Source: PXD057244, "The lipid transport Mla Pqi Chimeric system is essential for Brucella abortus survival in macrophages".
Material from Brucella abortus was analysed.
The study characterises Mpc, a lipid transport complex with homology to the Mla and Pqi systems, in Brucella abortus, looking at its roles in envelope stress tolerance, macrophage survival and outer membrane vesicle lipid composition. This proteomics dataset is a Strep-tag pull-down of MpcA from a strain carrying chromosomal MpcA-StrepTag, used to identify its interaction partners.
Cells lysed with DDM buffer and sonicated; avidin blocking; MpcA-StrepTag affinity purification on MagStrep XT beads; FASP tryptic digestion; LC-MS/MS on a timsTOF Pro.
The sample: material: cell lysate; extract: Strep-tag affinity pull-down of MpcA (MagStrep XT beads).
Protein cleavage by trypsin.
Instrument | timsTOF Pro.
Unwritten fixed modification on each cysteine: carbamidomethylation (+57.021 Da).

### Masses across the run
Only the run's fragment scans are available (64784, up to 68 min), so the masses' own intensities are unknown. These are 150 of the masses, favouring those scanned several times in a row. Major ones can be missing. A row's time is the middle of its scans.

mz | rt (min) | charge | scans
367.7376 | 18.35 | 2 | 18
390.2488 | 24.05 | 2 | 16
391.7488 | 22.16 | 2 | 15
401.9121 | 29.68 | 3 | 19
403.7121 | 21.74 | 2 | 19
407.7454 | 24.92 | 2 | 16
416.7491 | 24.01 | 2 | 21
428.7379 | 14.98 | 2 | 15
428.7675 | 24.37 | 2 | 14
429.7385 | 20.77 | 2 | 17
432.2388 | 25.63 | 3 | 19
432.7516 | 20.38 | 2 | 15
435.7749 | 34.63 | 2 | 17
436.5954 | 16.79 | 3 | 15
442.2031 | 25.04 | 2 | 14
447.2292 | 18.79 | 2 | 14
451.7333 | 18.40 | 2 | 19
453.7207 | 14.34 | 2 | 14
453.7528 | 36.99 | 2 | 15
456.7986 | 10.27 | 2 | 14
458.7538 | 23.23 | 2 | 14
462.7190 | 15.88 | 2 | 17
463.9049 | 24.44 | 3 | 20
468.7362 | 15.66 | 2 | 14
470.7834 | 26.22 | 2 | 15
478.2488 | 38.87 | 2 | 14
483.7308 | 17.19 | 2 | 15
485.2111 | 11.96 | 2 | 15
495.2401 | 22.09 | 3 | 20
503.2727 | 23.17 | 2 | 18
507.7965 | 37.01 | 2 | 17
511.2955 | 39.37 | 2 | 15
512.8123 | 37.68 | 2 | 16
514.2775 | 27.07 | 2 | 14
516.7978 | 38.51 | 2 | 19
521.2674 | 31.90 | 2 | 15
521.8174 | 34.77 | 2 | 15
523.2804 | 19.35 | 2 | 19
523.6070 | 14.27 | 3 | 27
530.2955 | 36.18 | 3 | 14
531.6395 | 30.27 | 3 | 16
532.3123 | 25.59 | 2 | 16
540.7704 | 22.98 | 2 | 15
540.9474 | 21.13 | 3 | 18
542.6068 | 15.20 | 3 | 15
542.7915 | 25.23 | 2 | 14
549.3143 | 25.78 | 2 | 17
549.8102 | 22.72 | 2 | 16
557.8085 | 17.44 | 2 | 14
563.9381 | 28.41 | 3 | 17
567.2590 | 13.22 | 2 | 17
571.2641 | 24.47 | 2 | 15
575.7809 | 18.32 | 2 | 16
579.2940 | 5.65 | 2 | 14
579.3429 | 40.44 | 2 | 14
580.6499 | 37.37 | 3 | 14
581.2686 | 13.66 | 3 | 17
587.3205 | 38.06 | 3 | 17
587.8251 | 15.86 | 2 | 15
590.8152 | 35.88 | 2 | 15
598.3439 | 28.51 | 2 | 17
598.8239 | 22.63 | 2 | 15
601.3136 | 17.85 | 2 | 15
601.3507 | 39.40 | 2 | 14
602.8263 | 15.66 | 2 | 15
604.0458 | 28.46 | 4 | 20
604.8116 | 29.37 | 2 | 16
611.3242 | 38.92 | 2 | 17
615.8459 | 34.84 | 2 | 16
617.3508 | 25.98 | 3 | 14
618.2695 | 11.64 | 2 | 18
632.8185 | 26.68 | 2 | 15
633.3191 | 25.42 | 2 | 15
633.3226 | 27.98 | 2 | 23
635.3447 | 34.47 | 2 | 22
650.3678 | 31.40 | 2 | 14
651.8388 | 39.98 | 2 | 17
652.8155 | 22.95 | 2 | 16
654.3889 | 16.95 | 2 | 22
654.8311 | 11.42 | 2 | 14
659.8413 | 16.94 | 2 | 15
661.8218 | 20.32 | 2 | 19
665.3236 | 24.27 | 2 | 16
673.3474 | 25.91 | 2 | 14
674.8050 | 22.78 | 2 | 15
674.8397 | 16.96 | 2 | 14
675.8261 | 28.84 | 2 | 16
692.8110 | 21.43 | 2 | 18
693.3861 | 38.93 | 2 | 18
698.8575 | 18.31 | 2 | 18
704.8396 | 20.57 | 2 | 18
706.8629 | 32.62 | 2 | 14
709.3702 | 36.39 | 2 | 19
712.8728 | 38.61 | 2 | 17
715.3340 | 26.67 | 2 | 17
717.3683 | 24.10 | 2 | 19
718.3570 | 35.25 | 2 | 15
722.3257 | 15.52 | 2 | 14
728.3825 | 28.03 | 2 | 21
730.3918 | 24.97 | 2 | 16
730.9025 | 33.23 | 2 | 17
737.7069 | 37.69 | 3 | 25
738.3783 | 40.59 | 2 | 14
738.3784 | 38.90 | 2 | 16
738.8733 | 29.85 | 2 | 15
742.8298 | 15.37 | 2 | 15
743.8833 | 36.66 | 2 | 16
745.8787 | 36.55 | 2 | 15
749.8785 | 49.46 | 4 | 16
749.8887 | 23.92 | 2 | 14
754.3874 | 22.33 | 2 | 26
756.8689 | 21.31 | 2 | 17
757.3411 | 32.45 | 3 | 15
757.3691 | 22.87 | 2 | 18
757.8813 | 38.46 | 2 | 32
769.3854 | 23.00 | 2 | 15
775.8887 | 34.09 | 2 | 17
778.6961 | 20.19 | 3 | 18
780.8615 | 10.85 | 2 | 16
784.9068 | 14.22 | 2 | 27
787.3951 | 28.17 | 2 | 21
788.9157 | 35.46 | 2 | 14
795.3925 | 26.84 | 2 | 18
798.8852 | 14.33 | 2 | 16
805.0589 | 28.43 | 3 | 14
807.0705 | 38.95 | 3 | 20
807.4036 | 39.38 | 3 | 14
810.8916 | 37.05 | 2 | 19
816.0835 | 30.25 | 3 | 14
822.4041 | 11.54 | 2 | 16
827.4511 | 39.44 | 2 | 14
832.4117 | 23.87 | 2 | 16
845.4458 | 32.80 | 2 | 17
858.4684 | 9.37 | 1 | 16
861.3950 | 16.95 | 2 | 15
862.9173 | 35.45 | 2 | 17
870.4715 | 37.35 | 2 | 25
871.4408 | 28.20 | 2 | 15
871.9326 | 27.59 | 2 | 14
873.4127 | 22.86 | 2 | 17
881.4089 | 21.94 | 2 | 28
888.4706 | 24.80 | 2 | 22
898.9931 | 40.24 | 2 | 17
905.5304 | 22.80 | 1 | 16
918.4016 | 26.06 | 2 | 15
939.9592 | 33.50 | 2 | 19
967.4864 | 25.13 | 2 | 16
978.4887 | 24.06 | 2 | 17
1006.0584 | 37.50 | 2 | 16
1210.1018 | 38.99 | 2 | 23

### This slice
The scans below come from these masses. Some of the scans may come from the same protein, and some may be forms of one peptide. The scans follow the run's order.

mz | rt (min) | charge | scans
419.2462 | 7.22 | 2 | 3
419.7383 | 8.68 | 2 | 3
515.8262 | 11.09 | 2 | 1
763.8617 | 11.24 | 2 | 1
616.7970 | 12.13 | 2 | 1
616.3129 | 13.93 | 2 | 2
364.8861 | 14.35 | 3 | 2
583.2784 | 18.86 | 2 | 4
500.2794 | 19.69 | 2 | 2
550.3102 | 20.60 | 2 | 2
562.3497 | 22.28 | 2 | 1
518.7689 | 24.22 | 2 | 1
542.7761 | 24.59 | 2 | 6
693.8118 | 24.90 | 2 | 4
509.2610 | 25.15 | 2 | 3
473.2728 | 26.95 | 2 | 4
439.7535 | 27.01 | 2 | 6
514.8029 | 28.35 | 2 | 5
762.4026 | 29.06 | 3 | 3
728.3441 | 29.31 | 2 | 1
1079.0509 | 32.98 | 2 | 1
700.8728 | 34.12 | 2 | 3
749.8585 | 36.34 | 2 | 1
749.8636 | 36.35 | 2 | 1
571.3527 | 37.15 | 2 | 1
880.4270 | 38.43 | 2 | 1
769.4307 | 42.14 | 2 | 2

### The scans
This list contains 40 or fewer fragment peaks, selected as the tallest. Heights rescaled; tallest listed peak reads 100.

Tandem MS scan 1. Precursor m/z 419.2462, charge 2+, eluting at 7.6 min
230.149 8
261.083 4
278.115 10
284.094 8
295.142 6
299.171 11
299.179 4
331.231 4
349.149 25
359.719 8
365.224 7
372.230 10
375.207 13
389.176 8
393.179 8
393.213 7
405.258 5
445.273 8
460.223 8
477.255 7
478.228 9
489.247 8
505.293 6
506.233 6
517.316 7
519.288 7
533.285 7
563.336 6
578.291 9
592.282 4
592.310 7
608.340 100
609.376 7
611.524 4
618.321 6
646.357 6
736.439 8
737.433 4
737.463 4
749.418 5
Peak annotations: 230.149 b2+ | 278.115 int. YN | 299.171 int. NAL | 331.231 y3+ | 349.149 int. YNA | 365.224 a3+ | 375.207 b3-H2O+ | 393.213 b3+ | 445.273 y4+ | 489.247 b4-H2O+ | 578.291 b5+ | 608.340 y5+ | 736.439 y6+
Putative IDs:
- TKYNALK [99%]

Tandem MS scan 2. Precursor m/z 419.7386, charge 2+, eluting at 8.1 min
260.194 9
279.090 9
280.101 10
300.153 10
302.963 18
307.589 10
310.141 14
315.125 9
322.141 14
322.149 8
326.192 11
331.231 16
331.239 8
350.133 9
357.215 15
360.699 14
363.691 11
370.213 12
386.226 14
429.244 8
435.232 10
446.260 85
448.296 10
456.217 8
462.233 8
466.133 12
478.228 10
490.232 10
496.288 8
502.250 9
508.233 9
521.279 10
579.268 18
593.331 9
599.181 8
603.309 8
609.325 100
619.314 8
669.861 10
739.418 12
Compared with scan 1, this peptide measures about 0.98 Da heavier. Shared peaks include that scan's y3+. Shifted by that mass: that scan's b5+ to 579.268, y4+ to 446.260, y5+ to 609.325.
Peak annotations: 260.194 y2+ | 300.153 int. N(deam)AL | 331.231 y3+ | 350.133 int. YN(deam)A | 360.699 y6-NH3++ | 446.260 y4+ | 478.228 int. KYN(deam)A | 490.232 b4-H2O+ | 508.233 b4+ | 579.268 b5+ | 609.325 y5+
Putative IDs:
- TKYN(deam)ALK [90%]

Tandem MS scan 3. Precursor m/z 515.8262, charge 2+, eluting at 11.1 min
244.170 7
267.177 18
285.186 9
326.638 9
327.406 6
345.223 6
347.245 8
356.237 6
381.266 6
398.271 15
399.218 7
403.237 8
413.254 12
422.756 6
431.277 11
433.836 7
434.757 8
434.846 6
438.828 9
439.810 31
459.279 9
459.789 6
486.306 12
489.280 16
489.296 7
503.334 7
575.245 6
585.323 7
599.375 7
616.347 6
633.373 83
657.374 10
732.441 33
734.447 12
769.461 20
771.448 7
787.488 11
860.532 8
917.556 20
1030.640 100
Peak annotations: 244.170 y2+ | 398.271 b4+ | 459.279 y8++ | 486.306 y4+ | 489.280 int. VFKN | 503.334 int. KVFK | 616.347 y5-NH3+ | 633.373 y5+ | 732.441 y6+ | 769.461 b7-H2O+ | 787.488 b7+ | 860.532 y7+ | 917.556 y8+ | 1030.640 parent+
Putative IDs:
- IGKVFKNPK [99%]

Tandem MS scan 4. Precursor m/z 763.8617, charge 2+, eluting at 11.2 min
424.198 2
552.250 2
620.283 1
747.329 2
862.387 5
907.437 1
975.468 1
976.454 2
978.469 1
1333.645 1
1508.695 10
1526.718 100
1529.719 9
Peak annotations: 424.198 b4+ | 552.250 b5+ | 620.283 y5+ | 862.387 y7+ | 907.437 b8+ | 975.468 y8+ | 978.469 b9+ | 1526.718 parent+
Putative IDs:
- HGTQQINQAQMDR [90%]

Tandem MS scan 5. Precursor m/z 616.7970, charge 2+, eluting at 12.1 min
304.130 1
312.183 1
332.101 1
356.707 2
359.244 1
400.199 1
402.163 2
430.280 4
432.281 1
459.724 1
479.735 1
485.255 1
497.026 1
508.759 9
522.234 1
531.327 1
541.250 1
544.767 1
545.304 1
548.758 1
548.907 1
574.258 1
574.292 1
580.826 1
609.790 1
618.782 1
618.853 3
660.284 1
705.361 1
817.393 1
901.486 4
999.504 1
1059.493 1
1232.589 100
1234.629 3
Peak annotations: 359.244 y3+ | 402.163 b7++ | 430.280 y4+ | 508.759 y9++ | 545.304 y5+ | 901.486 y8+ | 1232.589 parent+
Putative IDs:
- TDDAERDALAR [90%]

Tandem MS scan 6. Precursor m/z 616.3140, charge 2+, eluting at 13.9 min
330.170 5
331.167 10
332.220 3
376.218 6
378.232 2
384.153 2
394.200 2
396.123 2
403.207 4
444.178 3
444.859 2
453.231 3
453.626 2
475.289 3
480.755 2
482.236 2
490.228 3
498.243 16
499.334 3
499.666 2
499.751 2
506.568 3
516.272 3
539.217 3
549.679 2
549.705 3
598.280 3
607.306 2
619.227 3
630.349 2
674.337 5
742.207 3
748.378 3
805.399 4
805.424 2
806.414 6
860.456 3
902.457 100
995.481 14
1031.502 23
Peak annotations: 330.170 b3+ | 376.218 y4+ | 394.200 y9-H2O++ | 403.207 y9++ | 475.289 y5+ | 607.306 parent-H2O++ | 674.337 y7-NH3+ | 748.378 y8+ | 805.399 y9+ | 902.457 y10+ | 1031.502 y11+
Putative IDs:
- TVEPGGTDVATGK [99%]

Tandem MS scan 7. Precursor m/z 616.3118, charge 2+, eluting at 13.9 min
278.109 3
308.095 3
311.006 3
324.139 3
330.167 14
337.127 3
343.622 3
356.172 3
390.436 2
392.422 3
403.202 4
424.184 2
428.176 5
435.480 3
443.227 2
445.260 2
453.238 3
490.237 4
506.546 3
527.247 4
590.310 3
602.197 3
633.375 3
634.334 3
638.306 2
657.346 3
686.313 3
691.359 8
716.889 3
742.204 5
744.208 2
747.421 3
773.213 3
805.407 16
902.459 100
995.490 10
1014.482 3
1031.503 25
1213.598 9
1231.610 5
The same precursor as scan 6 and at about the same time. The peaks in common include that scan's b3+, y9+, y9++, y10+ and y11+.
Peak annotations: 330.167 b3+ | 403.202 y9++ | 428.176 int. PGGTD | 527.247 int. PGGTDV | 590.310 y6+ | 691.359 y7+ | 805.407 y9+ | 902.459 y10+ | 1014.482 y11-NH3+ | 1031.503 y11+ | 1231.610 parent+
Putative IDs:
- TVEPGGTDVATGK [90%]

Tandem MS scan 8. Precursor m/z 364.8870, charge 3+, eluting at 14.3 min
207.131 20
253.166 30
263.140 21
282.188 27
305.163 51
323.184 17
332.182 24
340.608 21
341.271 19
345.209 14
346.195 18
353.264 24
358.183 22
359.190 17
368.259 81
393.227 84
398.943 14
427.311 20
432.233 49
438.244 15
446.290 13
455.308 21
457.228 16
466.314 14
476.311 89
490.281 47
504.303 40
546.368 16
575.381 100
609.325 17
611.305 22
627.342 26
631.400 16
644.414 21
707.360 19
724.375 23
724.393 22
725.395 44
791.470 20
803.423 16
Peak annotations: 305.163 y2-NH3+ | 341.271 a3+ | 393.227 y3+ | 432.233 y7-NH3++ | 466.314 b4+ | 490.281 y4+ | 627.342 y5+ | 707.360 y6-NH3+ | 724.393 y6+
Putative IDs:
- VIRPHPAFR [98%]

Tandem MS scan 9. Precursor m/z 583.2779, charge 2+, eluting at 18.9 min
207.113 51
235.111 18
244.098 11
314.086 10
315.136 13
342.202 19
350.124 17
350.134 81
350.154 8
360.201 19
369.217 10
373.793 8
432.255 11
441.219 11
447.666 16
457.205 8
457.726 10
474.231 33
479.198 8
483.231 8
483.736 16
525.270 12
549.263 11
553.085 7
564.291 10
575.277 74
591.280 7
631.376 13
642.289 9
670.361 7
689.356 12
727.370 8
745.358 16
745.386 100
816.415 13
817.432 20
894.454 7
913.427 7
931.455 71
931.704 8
Peak annotations: 207.113 a2+ | 235.111 b2+ | 350.134 b3+ | 457.205 y4-NH3+ | 474.231 y4+ | 575.277 y5+ | 591.280 b6+ | 670.361 y6-H2O+ | 727.370 y7-H2O+ | 745.386 y7+ | 816.415 y8+ | 913.427 y9-H2O+ | 931.455 y9+
Putative IDs:
- AYDAGLTDPSR [99%]

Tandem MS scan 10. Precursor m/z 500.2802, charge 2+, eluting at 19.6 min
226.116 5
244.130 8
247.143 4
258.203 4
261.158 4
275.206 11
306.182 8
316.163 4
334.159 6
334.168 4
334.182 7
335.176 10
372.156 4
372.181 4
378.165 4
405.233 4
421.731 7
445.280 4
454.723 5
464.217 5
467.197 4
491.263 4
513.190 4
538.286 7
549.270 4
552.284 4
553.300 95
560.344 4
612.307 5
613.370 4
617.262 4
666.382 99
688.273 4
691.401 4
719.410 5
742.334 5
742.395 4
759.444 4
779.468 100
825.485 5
Peak annotations: 244.130 int. DK | 275.206 y2+ | 306.182 a3+ | 316.163 b3-H2O+ | 334.182 b3+ | 553.300 y4+ | 666.382 y5+ | 779.468 y6+
Putative IDs:
- GYLIYDKK [99%]

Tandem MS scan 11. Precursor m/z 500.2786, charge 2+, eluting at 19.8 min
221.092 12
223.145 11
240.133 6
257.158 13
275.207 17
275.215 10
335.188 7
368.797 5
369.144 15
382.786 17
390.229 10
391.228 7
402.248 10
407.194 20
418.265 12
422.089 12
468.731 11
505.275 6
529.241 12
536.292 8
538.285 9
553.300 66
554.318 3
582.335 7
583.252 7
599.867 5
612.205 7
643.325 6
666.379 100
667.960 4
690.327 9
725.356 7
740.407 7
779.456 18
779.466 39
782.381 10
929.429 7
The same precursor as scan 10 and at about the same time. The peaks in common include that scan's y2+, y4+, y5+ and y6+.
Peak annotations: 221.092 b2+ | 275.207 y2+ | 390.229 y3+ | 407.194 int. YDK | 553.300 y4+ | 666.379 y5+ | 725.356 b6+ | 779.466 y6+
Putative IDs:
- GYLIYDKK [99%]

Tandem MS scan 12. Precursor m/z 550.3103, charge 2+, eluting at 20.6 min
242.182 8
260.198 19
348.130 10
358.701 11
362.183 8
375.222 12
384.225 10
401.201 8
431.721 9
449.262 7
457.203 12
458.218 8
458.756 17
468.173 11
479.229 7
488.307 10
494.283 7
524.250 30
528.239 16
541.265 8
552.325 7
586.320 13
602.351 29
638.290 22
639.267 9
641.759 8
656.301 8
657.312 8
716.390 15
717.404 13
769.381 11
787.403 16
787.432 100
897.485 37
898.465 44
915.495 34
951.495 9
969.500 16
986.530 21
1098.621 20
Peak annotations: 260.198 y2+ | 358.701 y6++ | 375.222 y3+ | 384.225 b4+ | 457.203 int. NNID | 488.307 y4+ | 602.351 y5+ | 716.390 y6+ | 787.432 y7+ | 897.485 y8-H2O+ | 898.465 y8-NH3+ | 915.495 y8+ | 969.500 y9-NH3+ | 986.530 y9+
Putative IDs:
- IAQANNIDLK [99%]

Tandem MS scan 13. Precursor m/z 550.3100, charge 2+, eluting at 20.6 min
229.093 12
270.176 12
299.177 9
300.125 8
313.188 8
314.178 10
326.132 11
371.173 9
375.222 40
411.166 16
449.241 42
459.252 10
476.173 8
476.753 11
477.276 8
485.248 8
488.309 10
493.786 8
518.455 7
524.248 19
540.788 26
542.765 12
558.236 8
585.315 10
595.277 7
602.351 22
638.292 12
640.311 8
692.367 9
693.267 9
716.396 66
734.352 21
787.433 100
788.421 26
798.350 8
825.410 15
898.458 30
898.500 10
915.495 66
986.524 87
Same precursor as scan 12 and at about the same time. The peaks in common include that scan's y3+, y4+, y5+, y6+, y7+, y8+ and y9+.
Peak annotations: 229.093 int. NN | 313.188 b3+ | 375.222 y3+ | 449.241 y8-H2O++ | 485.248 y9-NH3++ | 488.309 y4+ | 595.277 b6-NH3+ | 602.351 y5+ | 716.396 y6+ | 787.433 y7+ | 898.458 y8-NH3+ | 915.495 y8+ | 986.524 y9+
Putative IDs:
- IAQANNIDLK [99%]

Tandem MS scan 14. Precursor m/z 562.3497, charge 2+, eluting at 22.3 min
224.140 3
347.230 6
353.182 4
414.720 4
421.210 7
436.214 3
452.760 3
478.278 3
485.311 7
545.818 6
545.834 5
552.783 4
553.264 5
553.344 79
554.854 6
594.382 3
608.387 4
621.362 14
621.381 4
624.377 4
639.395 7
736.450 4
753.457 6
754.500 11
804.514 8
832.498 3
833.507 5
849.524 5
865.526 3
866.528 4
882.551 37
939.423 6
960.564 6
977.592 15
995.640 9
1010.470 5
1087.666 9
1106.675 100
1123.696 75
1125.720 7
Peak annotations: 224.140 b2-H2O+ | 353.182 b3-NH3+ | 485.311 y4+ | 553.344 parent-H2O++ | 621.381 b5-H2O+ | 639.395 b5+ | 736.450 b6+ | 754.500 y6+ | 832.498 b7-NH3+ | 849.524 b7+ | 865.526 y7-NH3+ | 866.528 y7-NH3+ M+1 | 882.551 y7+ | 960.564 b8-NH3+ | 977.592 b8+ | 995.640 y8+ | 1123.696 parent+
Putative IDs:
- QIQLRPLQK [99%]

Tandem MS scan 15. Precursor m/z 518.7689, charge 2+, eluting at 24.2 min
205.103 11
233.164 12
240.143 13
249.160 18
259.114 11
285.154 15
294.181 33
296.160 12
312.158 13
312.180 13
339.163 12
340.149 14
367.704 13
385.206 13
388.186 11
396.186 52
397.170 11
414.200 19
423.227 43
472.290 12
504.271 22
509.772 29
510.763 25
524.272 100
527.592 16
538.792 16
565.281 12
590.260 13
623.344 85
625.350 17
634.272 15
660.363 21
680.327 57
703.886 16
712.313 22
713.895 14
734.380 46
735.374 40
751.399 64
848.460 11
Peak annotations: 285.154 int. GVQ | 294.181 y2+ | 396.186 b4-H2O+ | 397.170 b4-NH3+ | 414.200 b4+ | 423.227 y3+ | 509.772 parent-H2O++ | 524.272 y4+ | 623.344 y5+ | 734.380 y6-NH3+ | 751.399 y6+
Putative IDs:
- EGVQVTEFK [99%]

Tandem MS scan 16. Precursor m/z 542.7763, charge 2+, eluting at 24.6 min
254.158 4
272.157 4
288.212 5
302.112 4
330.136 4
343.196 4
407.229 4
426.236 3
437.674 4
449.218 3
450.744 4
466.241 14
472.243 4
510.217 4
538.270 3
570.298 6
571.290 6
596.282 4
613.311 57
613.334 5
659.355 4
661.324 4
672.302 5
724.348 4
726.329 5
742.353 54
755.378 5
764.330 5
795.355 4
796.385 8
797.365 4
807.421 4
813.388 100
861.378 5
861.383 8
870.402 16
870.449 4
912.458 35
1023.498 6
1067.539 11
Peak annotations: 272.157 b3+ | 343.196 b4+ | 449.218 y3-NH3+ | 466.241 y3+ | 472.243 b5+ | 596.282 y4-NH3+ | 613.311 y4+ | 724.348 y5-H2O+ | 742.353 y5+ | 813.388 y6+ | 912.458 y7+
Putative IDs:
- ATVAEFYQR [99%]

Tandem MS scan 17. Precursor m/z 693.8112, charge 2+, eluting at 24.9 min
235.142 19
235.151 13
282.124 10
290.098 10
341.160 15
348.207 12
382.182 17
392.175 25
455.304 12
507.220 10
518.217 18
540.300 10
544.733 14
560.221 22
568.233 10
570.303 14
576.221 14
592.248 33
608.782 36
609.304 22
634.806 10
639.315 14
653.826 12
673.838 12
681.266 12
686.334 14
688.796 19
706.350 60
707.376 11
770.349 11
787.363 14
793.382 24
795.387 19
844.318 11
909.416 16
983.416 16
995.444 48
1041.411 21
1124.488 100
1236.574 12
Peak annotations: 235.142 a2+ | 290.098 int. SDS | 392.175 b3+ | 576.221 b5-H2O+ | 609.304 y5+ | 681.266 b6+ | 706.350 y6+ | 793.382 y7+ | 995.444 y9+ | 1124.488 y10+
Putative IDs:
- YVESDSPFDTAR [90%]

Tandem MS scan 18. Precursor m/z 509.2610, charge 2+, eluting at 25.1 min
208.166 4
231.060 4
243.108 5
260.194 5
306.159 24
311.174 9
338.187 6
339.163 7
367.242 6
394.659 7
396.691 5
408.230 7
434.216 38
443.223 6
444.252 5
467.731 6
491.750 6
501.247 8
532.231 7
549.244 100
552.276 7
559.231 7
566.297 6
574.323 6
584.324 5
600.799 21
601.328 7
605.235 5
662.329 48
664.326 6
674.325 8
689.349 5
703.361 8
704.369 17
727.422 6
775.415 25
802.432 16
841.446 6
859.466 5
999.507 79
Peak annotations: 243.108 b2+ | 306.159 y2+ | 339.163 b3-NH3+ | 434.216 y4+ | 549.244 y5+ | 566.297 b5-H2O+ | 662.329 y6+ | 775.415 y7+
Putative IDs:
- QNLIDGAMR [99%]

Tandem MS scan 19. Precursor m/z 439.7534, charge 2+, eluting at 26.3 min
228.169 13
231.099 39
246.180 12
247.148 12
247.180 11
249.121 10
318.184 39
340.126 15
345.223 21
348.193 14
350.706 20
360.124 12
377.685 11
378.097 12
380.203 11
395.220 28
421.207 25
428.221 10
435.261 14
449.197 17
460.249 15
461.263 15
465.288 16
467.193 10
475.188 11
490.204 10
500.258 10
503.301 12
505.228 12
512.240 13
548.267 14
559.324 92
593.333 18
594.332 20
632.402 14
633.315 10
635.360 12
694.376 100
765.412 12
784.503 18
Peak annotations: 228.169 y2-H2O+ | 246.180 y2+ | 593.333 y5+ | 633.315 b6+ | 694.376 y6+
Putative IDs:
- ALTEAFVK [90%]

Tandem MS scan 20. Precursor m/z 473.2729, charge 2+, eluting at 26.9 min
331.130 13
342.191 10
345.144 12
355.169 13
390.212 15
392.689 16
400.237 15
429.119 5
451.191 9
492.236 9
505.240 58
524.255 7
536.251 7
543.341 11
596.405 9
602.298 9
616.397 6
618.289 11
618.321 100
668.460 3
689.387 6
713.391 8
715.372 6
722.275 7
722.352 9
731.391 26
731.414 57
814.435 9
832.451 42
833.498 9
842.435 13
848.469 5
Peak annotations: 331.130 int. DQS | 390.212 y3+ | 505.240 y4+ | 618.321 y5+ | 713.391 y6-H2O+ | 731.414 y6+ | 814.435 y7-H2O+ | 832.451 y7+
Putative IDs:
- LTLLDQSR [99%]

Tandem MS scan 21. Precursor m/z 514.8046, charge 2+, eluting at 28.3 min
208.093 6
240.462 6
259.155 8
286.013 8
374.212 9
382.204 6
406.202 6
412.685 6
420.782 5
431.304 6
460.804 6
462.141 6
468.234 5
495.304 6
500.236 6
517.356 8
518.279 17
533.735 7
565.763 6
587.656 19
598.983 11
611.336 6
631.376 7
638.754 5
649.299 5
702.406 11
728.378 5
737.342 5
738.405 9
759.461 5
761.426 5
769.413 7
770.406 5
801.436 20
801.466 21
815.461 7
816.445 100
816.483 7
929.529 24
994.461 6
Peak annotations: 518.279 y4+ | 631.376 y5+ | 702.406 y6+ | 816.445 y8+ | 929.529 y9+
Putative IDs:
- VIGGALIEEK [99%]

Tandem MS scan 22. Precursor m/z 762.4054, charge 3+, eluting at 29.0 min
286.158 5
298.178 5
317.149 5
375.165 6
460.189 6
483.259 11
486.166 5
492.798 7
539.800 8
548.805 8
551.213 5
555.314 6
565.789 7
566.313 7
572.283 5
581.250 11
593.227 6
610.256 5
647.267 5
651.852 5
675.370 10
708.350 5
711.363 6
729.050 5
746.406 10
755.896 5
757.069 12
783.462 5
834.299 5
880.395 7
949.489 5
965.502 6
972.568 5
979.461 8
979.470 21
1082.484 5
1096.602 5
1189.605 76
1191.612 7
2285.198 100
Peak annotations: 483.259 b9-H2O++ | 539.800 b10-H2O++ | 548.805 b10++ | 555.314 b5+ | 651.852 y11++ | 880.395 y7+ | 965.502 b9-H2O+ | 979.461 y8+ | 1096.602 b10+ | 1189.605 y10+ | 2285.198 parent+
Putative IDs:
- TPDKLQQATLPIVSNTDCRK [90%]

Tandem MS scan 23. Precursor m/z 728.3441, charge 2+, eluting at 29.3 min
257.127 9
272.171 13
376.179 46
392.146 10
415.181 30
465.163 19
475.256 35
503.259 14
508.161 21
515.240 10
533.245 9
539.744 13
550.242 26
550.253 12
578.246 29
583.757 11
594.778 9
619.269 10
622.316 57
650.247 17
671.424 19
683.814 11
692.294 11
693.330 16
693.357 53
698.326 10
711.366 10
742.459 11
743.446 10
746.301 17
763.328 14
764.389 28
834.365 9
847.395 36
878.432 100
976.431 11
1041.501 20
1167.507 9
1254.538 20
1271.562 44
Peak annotations: 376.179 y3+ | 415.181 b4+ | 475.256 y4+ | 550.253 a5+ | 578.246 b5+ | 622.316 y5+ | 683.814 y12-H2O++ | 692.294 b6+ | 693.357 y6+ | 746.301 b7-NH3+ | 763.328 b7+ | 764.389 y7+ | 834.365 b8+ | 878.432 y8+ | 1041.501 y9+ | 1254.538 y11-NH3+ | 1271.562 y11+
Putative IDs:
- AIDDYNAAFVDNK [99%]

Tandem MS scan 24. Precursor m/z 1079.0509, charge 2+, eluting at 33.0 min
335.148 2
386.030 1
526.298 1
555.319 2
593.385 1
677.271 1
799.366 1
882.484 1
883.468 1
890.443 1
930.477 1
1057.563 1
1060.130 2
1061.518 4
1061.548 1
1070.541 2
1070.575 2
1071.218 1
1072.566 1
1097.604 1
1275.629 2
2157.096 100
Peak annotations: 335.148 y2+ | 555.319 b5+ | 882.484 b8+ | 1061.518 y9+ | 1070.541 parent-NH3++ | 1275.629 y11+
Putative IDs:
- TPDKLQQATLPIVSNTDCR [60%]

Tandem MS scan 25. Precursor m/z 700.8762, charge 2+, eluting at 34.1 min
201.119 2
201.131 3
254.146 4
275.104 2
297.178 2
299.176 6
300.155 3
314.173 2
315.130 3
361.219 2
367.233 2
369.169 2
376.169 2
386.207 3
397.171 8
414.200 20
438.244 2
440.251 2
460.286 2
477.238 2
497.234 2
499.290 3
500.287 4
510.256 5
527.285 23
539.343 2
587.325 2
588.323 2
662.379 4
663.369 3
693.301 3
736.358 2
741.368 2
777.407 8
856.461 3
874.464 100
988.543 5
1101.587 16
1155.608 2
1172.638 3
Peak annotations: 300.155 b3+ | 361.219 y3+ | 397.171 b4-NH3+ | 414.200 b4+ | 460.286 y4+ | 499.290 a5+ | 510.256 b5-NH3+ | 527.285 b5+ | 662.379 y6+ | 777.407 y7+ | 856.461 y8-H2O+ | 874.464 y8+ | 1101.587 y10+ | 1155.608 y11-NH3+ | 1172.638 y11+
Putative IDs:
- DIANLPDTTVSVR [99%]

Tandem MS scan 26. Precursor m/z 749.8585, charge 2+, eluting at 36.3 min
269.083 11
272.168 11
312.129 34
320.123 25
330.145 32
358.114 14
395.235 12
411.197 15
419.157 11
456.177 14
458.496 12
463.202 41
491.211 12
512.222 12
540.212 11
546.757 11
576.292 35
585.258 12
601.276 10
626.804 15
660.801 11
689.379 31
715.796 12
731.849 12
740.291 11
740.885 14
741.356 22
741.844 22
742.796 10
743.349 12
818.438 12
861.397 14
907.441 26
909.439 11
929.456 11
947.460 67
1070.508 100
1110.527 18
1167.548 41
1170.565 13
Peak annotations: 272.168 y2+ | 312.129 b3-H2O+ | 330.145 b3+ | 411.197 b4-H2O+ | 576.292 y9-H2O++ | 626.804 y10-H2O++ | 741.356 parent-NH3++ | 907.441 y7+ | 1070.508 y8+
Putative IDs:
- NNTVYNTFCIPR [90%]

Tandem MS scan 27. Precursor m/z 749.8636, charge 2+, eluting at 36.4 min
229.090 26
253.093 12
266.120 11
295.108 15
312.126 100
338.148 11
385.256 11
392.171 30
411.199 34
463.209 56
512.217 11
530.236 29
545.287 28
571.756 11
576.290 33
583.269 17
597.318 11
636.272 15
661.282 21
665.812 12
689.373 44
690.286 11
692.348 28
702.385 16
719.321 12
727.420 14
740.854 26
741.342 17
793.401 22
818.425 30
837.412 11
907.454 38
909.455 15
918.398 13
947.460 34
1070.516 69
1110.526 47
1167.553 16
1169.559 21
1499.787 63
Peak annotations: 229.090 b2+ | 312.126 b3-H2O+ | 385.256 y3+ | 411.199 b4-H2O+ | 545.287 y4+ | 576.290 y9-H2O++ | 692.348 y5+ | 740.854 parent-H2O++ | 741.342 parent-NH3++ | 793.401 y6+ | 907.454 y7+ | 1070.516 y8+ | 1169.559 y9+
Putative IDs:
- NNTVYNTFCIPR [99%]

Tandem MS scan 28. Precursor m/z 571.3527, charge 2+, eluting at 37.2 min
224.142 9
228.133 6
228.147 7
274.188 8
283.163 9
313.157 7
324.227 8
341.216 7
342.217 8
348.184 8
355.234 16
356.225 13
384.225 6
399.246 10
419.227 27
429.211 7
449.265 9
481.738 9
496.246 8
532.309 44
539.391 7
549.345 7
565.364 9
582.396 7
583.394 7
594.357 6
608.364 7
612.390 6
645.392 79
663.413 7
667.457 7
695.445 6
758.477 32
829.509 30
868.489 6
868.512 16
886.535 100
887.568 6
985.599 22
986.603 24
Peak annotations: 228.133 int. VGA | 341.216 int. VGAI | 348.184 y3+ | 355.234 int. GAII | 384.225 b5+ | 419.227 y4+ | 532.309 y5+ | 645.392 y6+ | 758.477 y7+ | 829.509 y8+ | 868.512 y9-H2O+ | 886.535 y9+ | 985.599 y10+ | 986.603 y10+ M+1
Putative IDs:
- GVVGAIILASNK [99%]

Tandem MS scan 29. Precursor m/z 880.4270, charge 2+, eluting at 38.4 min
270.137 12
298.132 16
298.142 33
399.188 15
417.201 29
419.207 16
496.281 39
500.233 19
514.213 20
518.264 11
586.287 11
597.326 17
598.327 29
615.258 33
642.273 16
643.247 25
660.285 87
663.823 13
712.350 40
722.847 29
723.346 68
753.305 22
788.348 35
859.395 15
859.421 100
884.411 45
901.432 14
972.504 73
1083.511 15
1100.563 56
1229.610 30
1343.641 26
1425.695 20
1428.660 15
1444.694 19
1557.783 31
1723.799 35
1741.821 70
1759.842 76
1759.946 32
Peak annotations: 298.142 b3-H2O+ | 399.188 b4-H2O+ | 417.201 b4+ | 496.281 y4+ | 514.213 b5-NH3+ | 518.264 int. EQLF | 597.326 y5+ | 642.273 b6-H2O+ | 643.247 b6-NH3+ | 660.285 b6+ | 663.823 y11-NH3++ | 712.350 y6+ | 722.847 y12++ | 788.348 b7+ | 859.421 y7+ | 884.411 b8-NH3+ | 901.432 b8+ | 972.504 y8+ | 1100.563 y9+ | 1229.610 y10+ | 1343.641 y11+ | 1444.694 y12+ | 1557.783 y13+ | 1759.842 parent+
Putative IDs:
- DSITNEQLFDTSYVK [99%]

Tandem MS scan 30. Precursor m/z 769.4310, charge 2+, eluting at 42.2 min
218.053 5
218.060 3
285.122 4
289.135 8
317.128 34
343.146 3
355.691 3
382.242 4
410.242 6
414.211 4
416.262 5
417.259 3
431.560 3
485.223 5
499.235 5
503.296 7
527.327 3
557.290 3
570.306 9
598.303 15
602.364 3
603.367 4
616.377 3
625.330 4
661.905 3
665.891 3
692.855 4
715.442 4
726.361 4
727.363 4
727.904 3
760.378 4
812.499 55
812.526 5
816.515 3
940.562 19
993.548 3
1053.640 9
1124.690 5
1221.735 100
Peak annotations: 218.060 b2+ | 289.135 a3+ | 317.128 b3+ | 410.242 int. PAIQ | 416.262 y4+ | 485.223 b5+ | 503.296 y5+ | 527.327 y10++ | 570.306 a6+ | 598.303 b6+ | 602.364 y12-H2O++ | 616.377 y6+ | 715.442 y7+ | 726.361 b7+ | 812.499 y8+ | 940.562 y9+ | 1053.640 y10+ | 1124.690 y11+ | 1221.735 y12+
Putative IDs:
- CGVPAIQPVLSGLAR [99%]

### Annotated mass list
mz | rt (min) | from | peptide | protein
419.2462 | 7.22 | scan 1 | TKYNALK | Chymotrypsinogen B (P00767) of Bos taurus, a contaminant
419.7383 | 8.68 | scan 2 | TKYN(deam)ALK | Chymotrypsinogen B (P00767) of Bos taurus, a contaminant
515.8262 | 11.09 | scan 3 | IGKVFKNPK | Chymotrypsinogen B (P00767) of Bos taurus, a contaminant
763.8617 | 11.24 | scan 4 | HGTQQINQAQMDR | Cobaltochelatase subunit CobS (Q57AN5)
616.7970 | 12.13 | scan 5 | TDDAERDALAR | ABC transporter, periplasmic substrate-binding protein (Q577M9)
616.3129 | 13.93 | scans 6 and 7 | TVEPGGTDVATGK | THAP4-like heme-binding domain-containing protein (Q57FF4)
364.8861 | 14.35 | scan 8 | VIRPHPAFR | Cobaltochelatase subunit CobS (Q57AN5)
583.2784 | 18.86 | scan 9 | AYDAGLTDPSR | ABC transporter, periplasmic substrate-binding protein (Q577M9)
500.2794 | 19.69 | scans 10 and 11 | GYLIYDKK | THAP4-like heme-binding domain-containing protein (Q57FF4)
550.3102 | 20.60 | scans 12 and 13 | IAQANNIDLK | ABC transporter, periplasmic substrate-binding protein (Q577M9)
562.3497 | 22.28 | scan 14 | QIQLRPLQK | ABC transporter, periplasmic substrate-binding protein (Q577M9)
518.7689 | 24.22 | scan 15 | EGVQVTEFK | Cobaltochelatase subunit CobS (Q57AN5)
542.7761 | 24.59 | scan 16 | ATVAEFYQR | Cobaltochelatase subunit CobS (Q57AN5)
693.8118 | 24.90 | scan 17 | YVESDSPFDTAR | ABC transporter, periplasmic substrate-binding protein (Q577M9)
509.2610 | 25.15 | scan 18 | QNLIDGAMR | ABC transporter, periplasmic substrate-binding protein (Q577M9)
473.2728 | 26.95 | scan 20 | LTLLDQSR | Cobaltochelatase subunit CobS (Q57AN5)
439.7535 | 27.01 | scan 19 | ALTEAFVK | ABC transporter, periplasmic substrate-binding protein (Q577M9)
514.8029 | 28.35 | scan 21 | VIGGALIEEK | ABC transporter, periplasmic substrate-binding protein (Q577M9)
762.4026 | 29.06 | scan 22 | TPDKLQQATLPIVSNTDCRK | Chymotrypsinogen B (P00767) of Bos taurus, a contaminant
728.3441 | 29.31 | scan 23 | AIDDYNAAFVDNK | ABC transporter, periplasmic substrate-binding protein (Q577M9)
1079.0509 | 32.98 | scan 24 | TPDKLQQATLPIVSNTDCR (uncertain) | Chymotrypsinogen B (P00767) of Bos taurus, a contaminant, if the peptide is right
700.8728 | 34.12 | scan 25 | DIANLPDTTVSVR | Cobaltochelatase subunit CobS (Q57AN5)
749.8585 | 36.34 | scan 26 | NNTVYNTFCIPR | THAP4-like heme-binding domain-containing protein (Q57FF4)
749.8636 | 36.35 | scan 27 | NNTVYNTFCIPR | THAP4-like heme-binding domain-containing protein (Q57FF4)
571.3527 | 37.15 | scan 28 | GVVGAIILASNK | ABC transporter, periplasmic substrate-binding protein (Q577M9)
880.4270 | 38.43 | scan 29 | DSITNEQLFDTSYVK | ABC transporter, periplasmic substrate-binding protein (Q577M9)
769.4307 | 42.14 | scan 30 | CGVPAIQPVLSGLAR | Chymotrypsinogen B (P00767) of Bos taurus, a contaminant

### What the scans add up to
- Scans 1, 2, 3, 22 and 30: 4 peptides of Chymotrypsinogen B (P00767, Bos taurus), a common contaminant. These scans cover residues 1-15, 85-93 and 144-170 of its 245 residues. Scan 24 may belong here too.
- Scans 4, 8, 15, 16, 20 and 25: 6 peptides of Cobaltochelatase subunit CobS (BruAb1_1997, Q57AN5). These scans cover residues 7-19, 116-124, 164-180, 198-210 and 304-312 of its 328 residues.
- Scans 5, 9, 12, 13, 14, 17, 18, 19, 21, 23, 28 and 29: 11 peptides of ABC transporter, periplasmic substrate-binding protein (BruAb2_0753, Q577M9). These scans cover residues 103-135, 157-175, 237-244, 249-272, 277-297 and 324-338 of its 340 residues.
- Scans 6, 7, 10, 11, 26 and 27: 3 peptides of THAP4-like heme-binding domain-containing protein (BruAb1_0221, Q57FF4). These scans cover residues 51-63 and 121-140 of its 216 residues.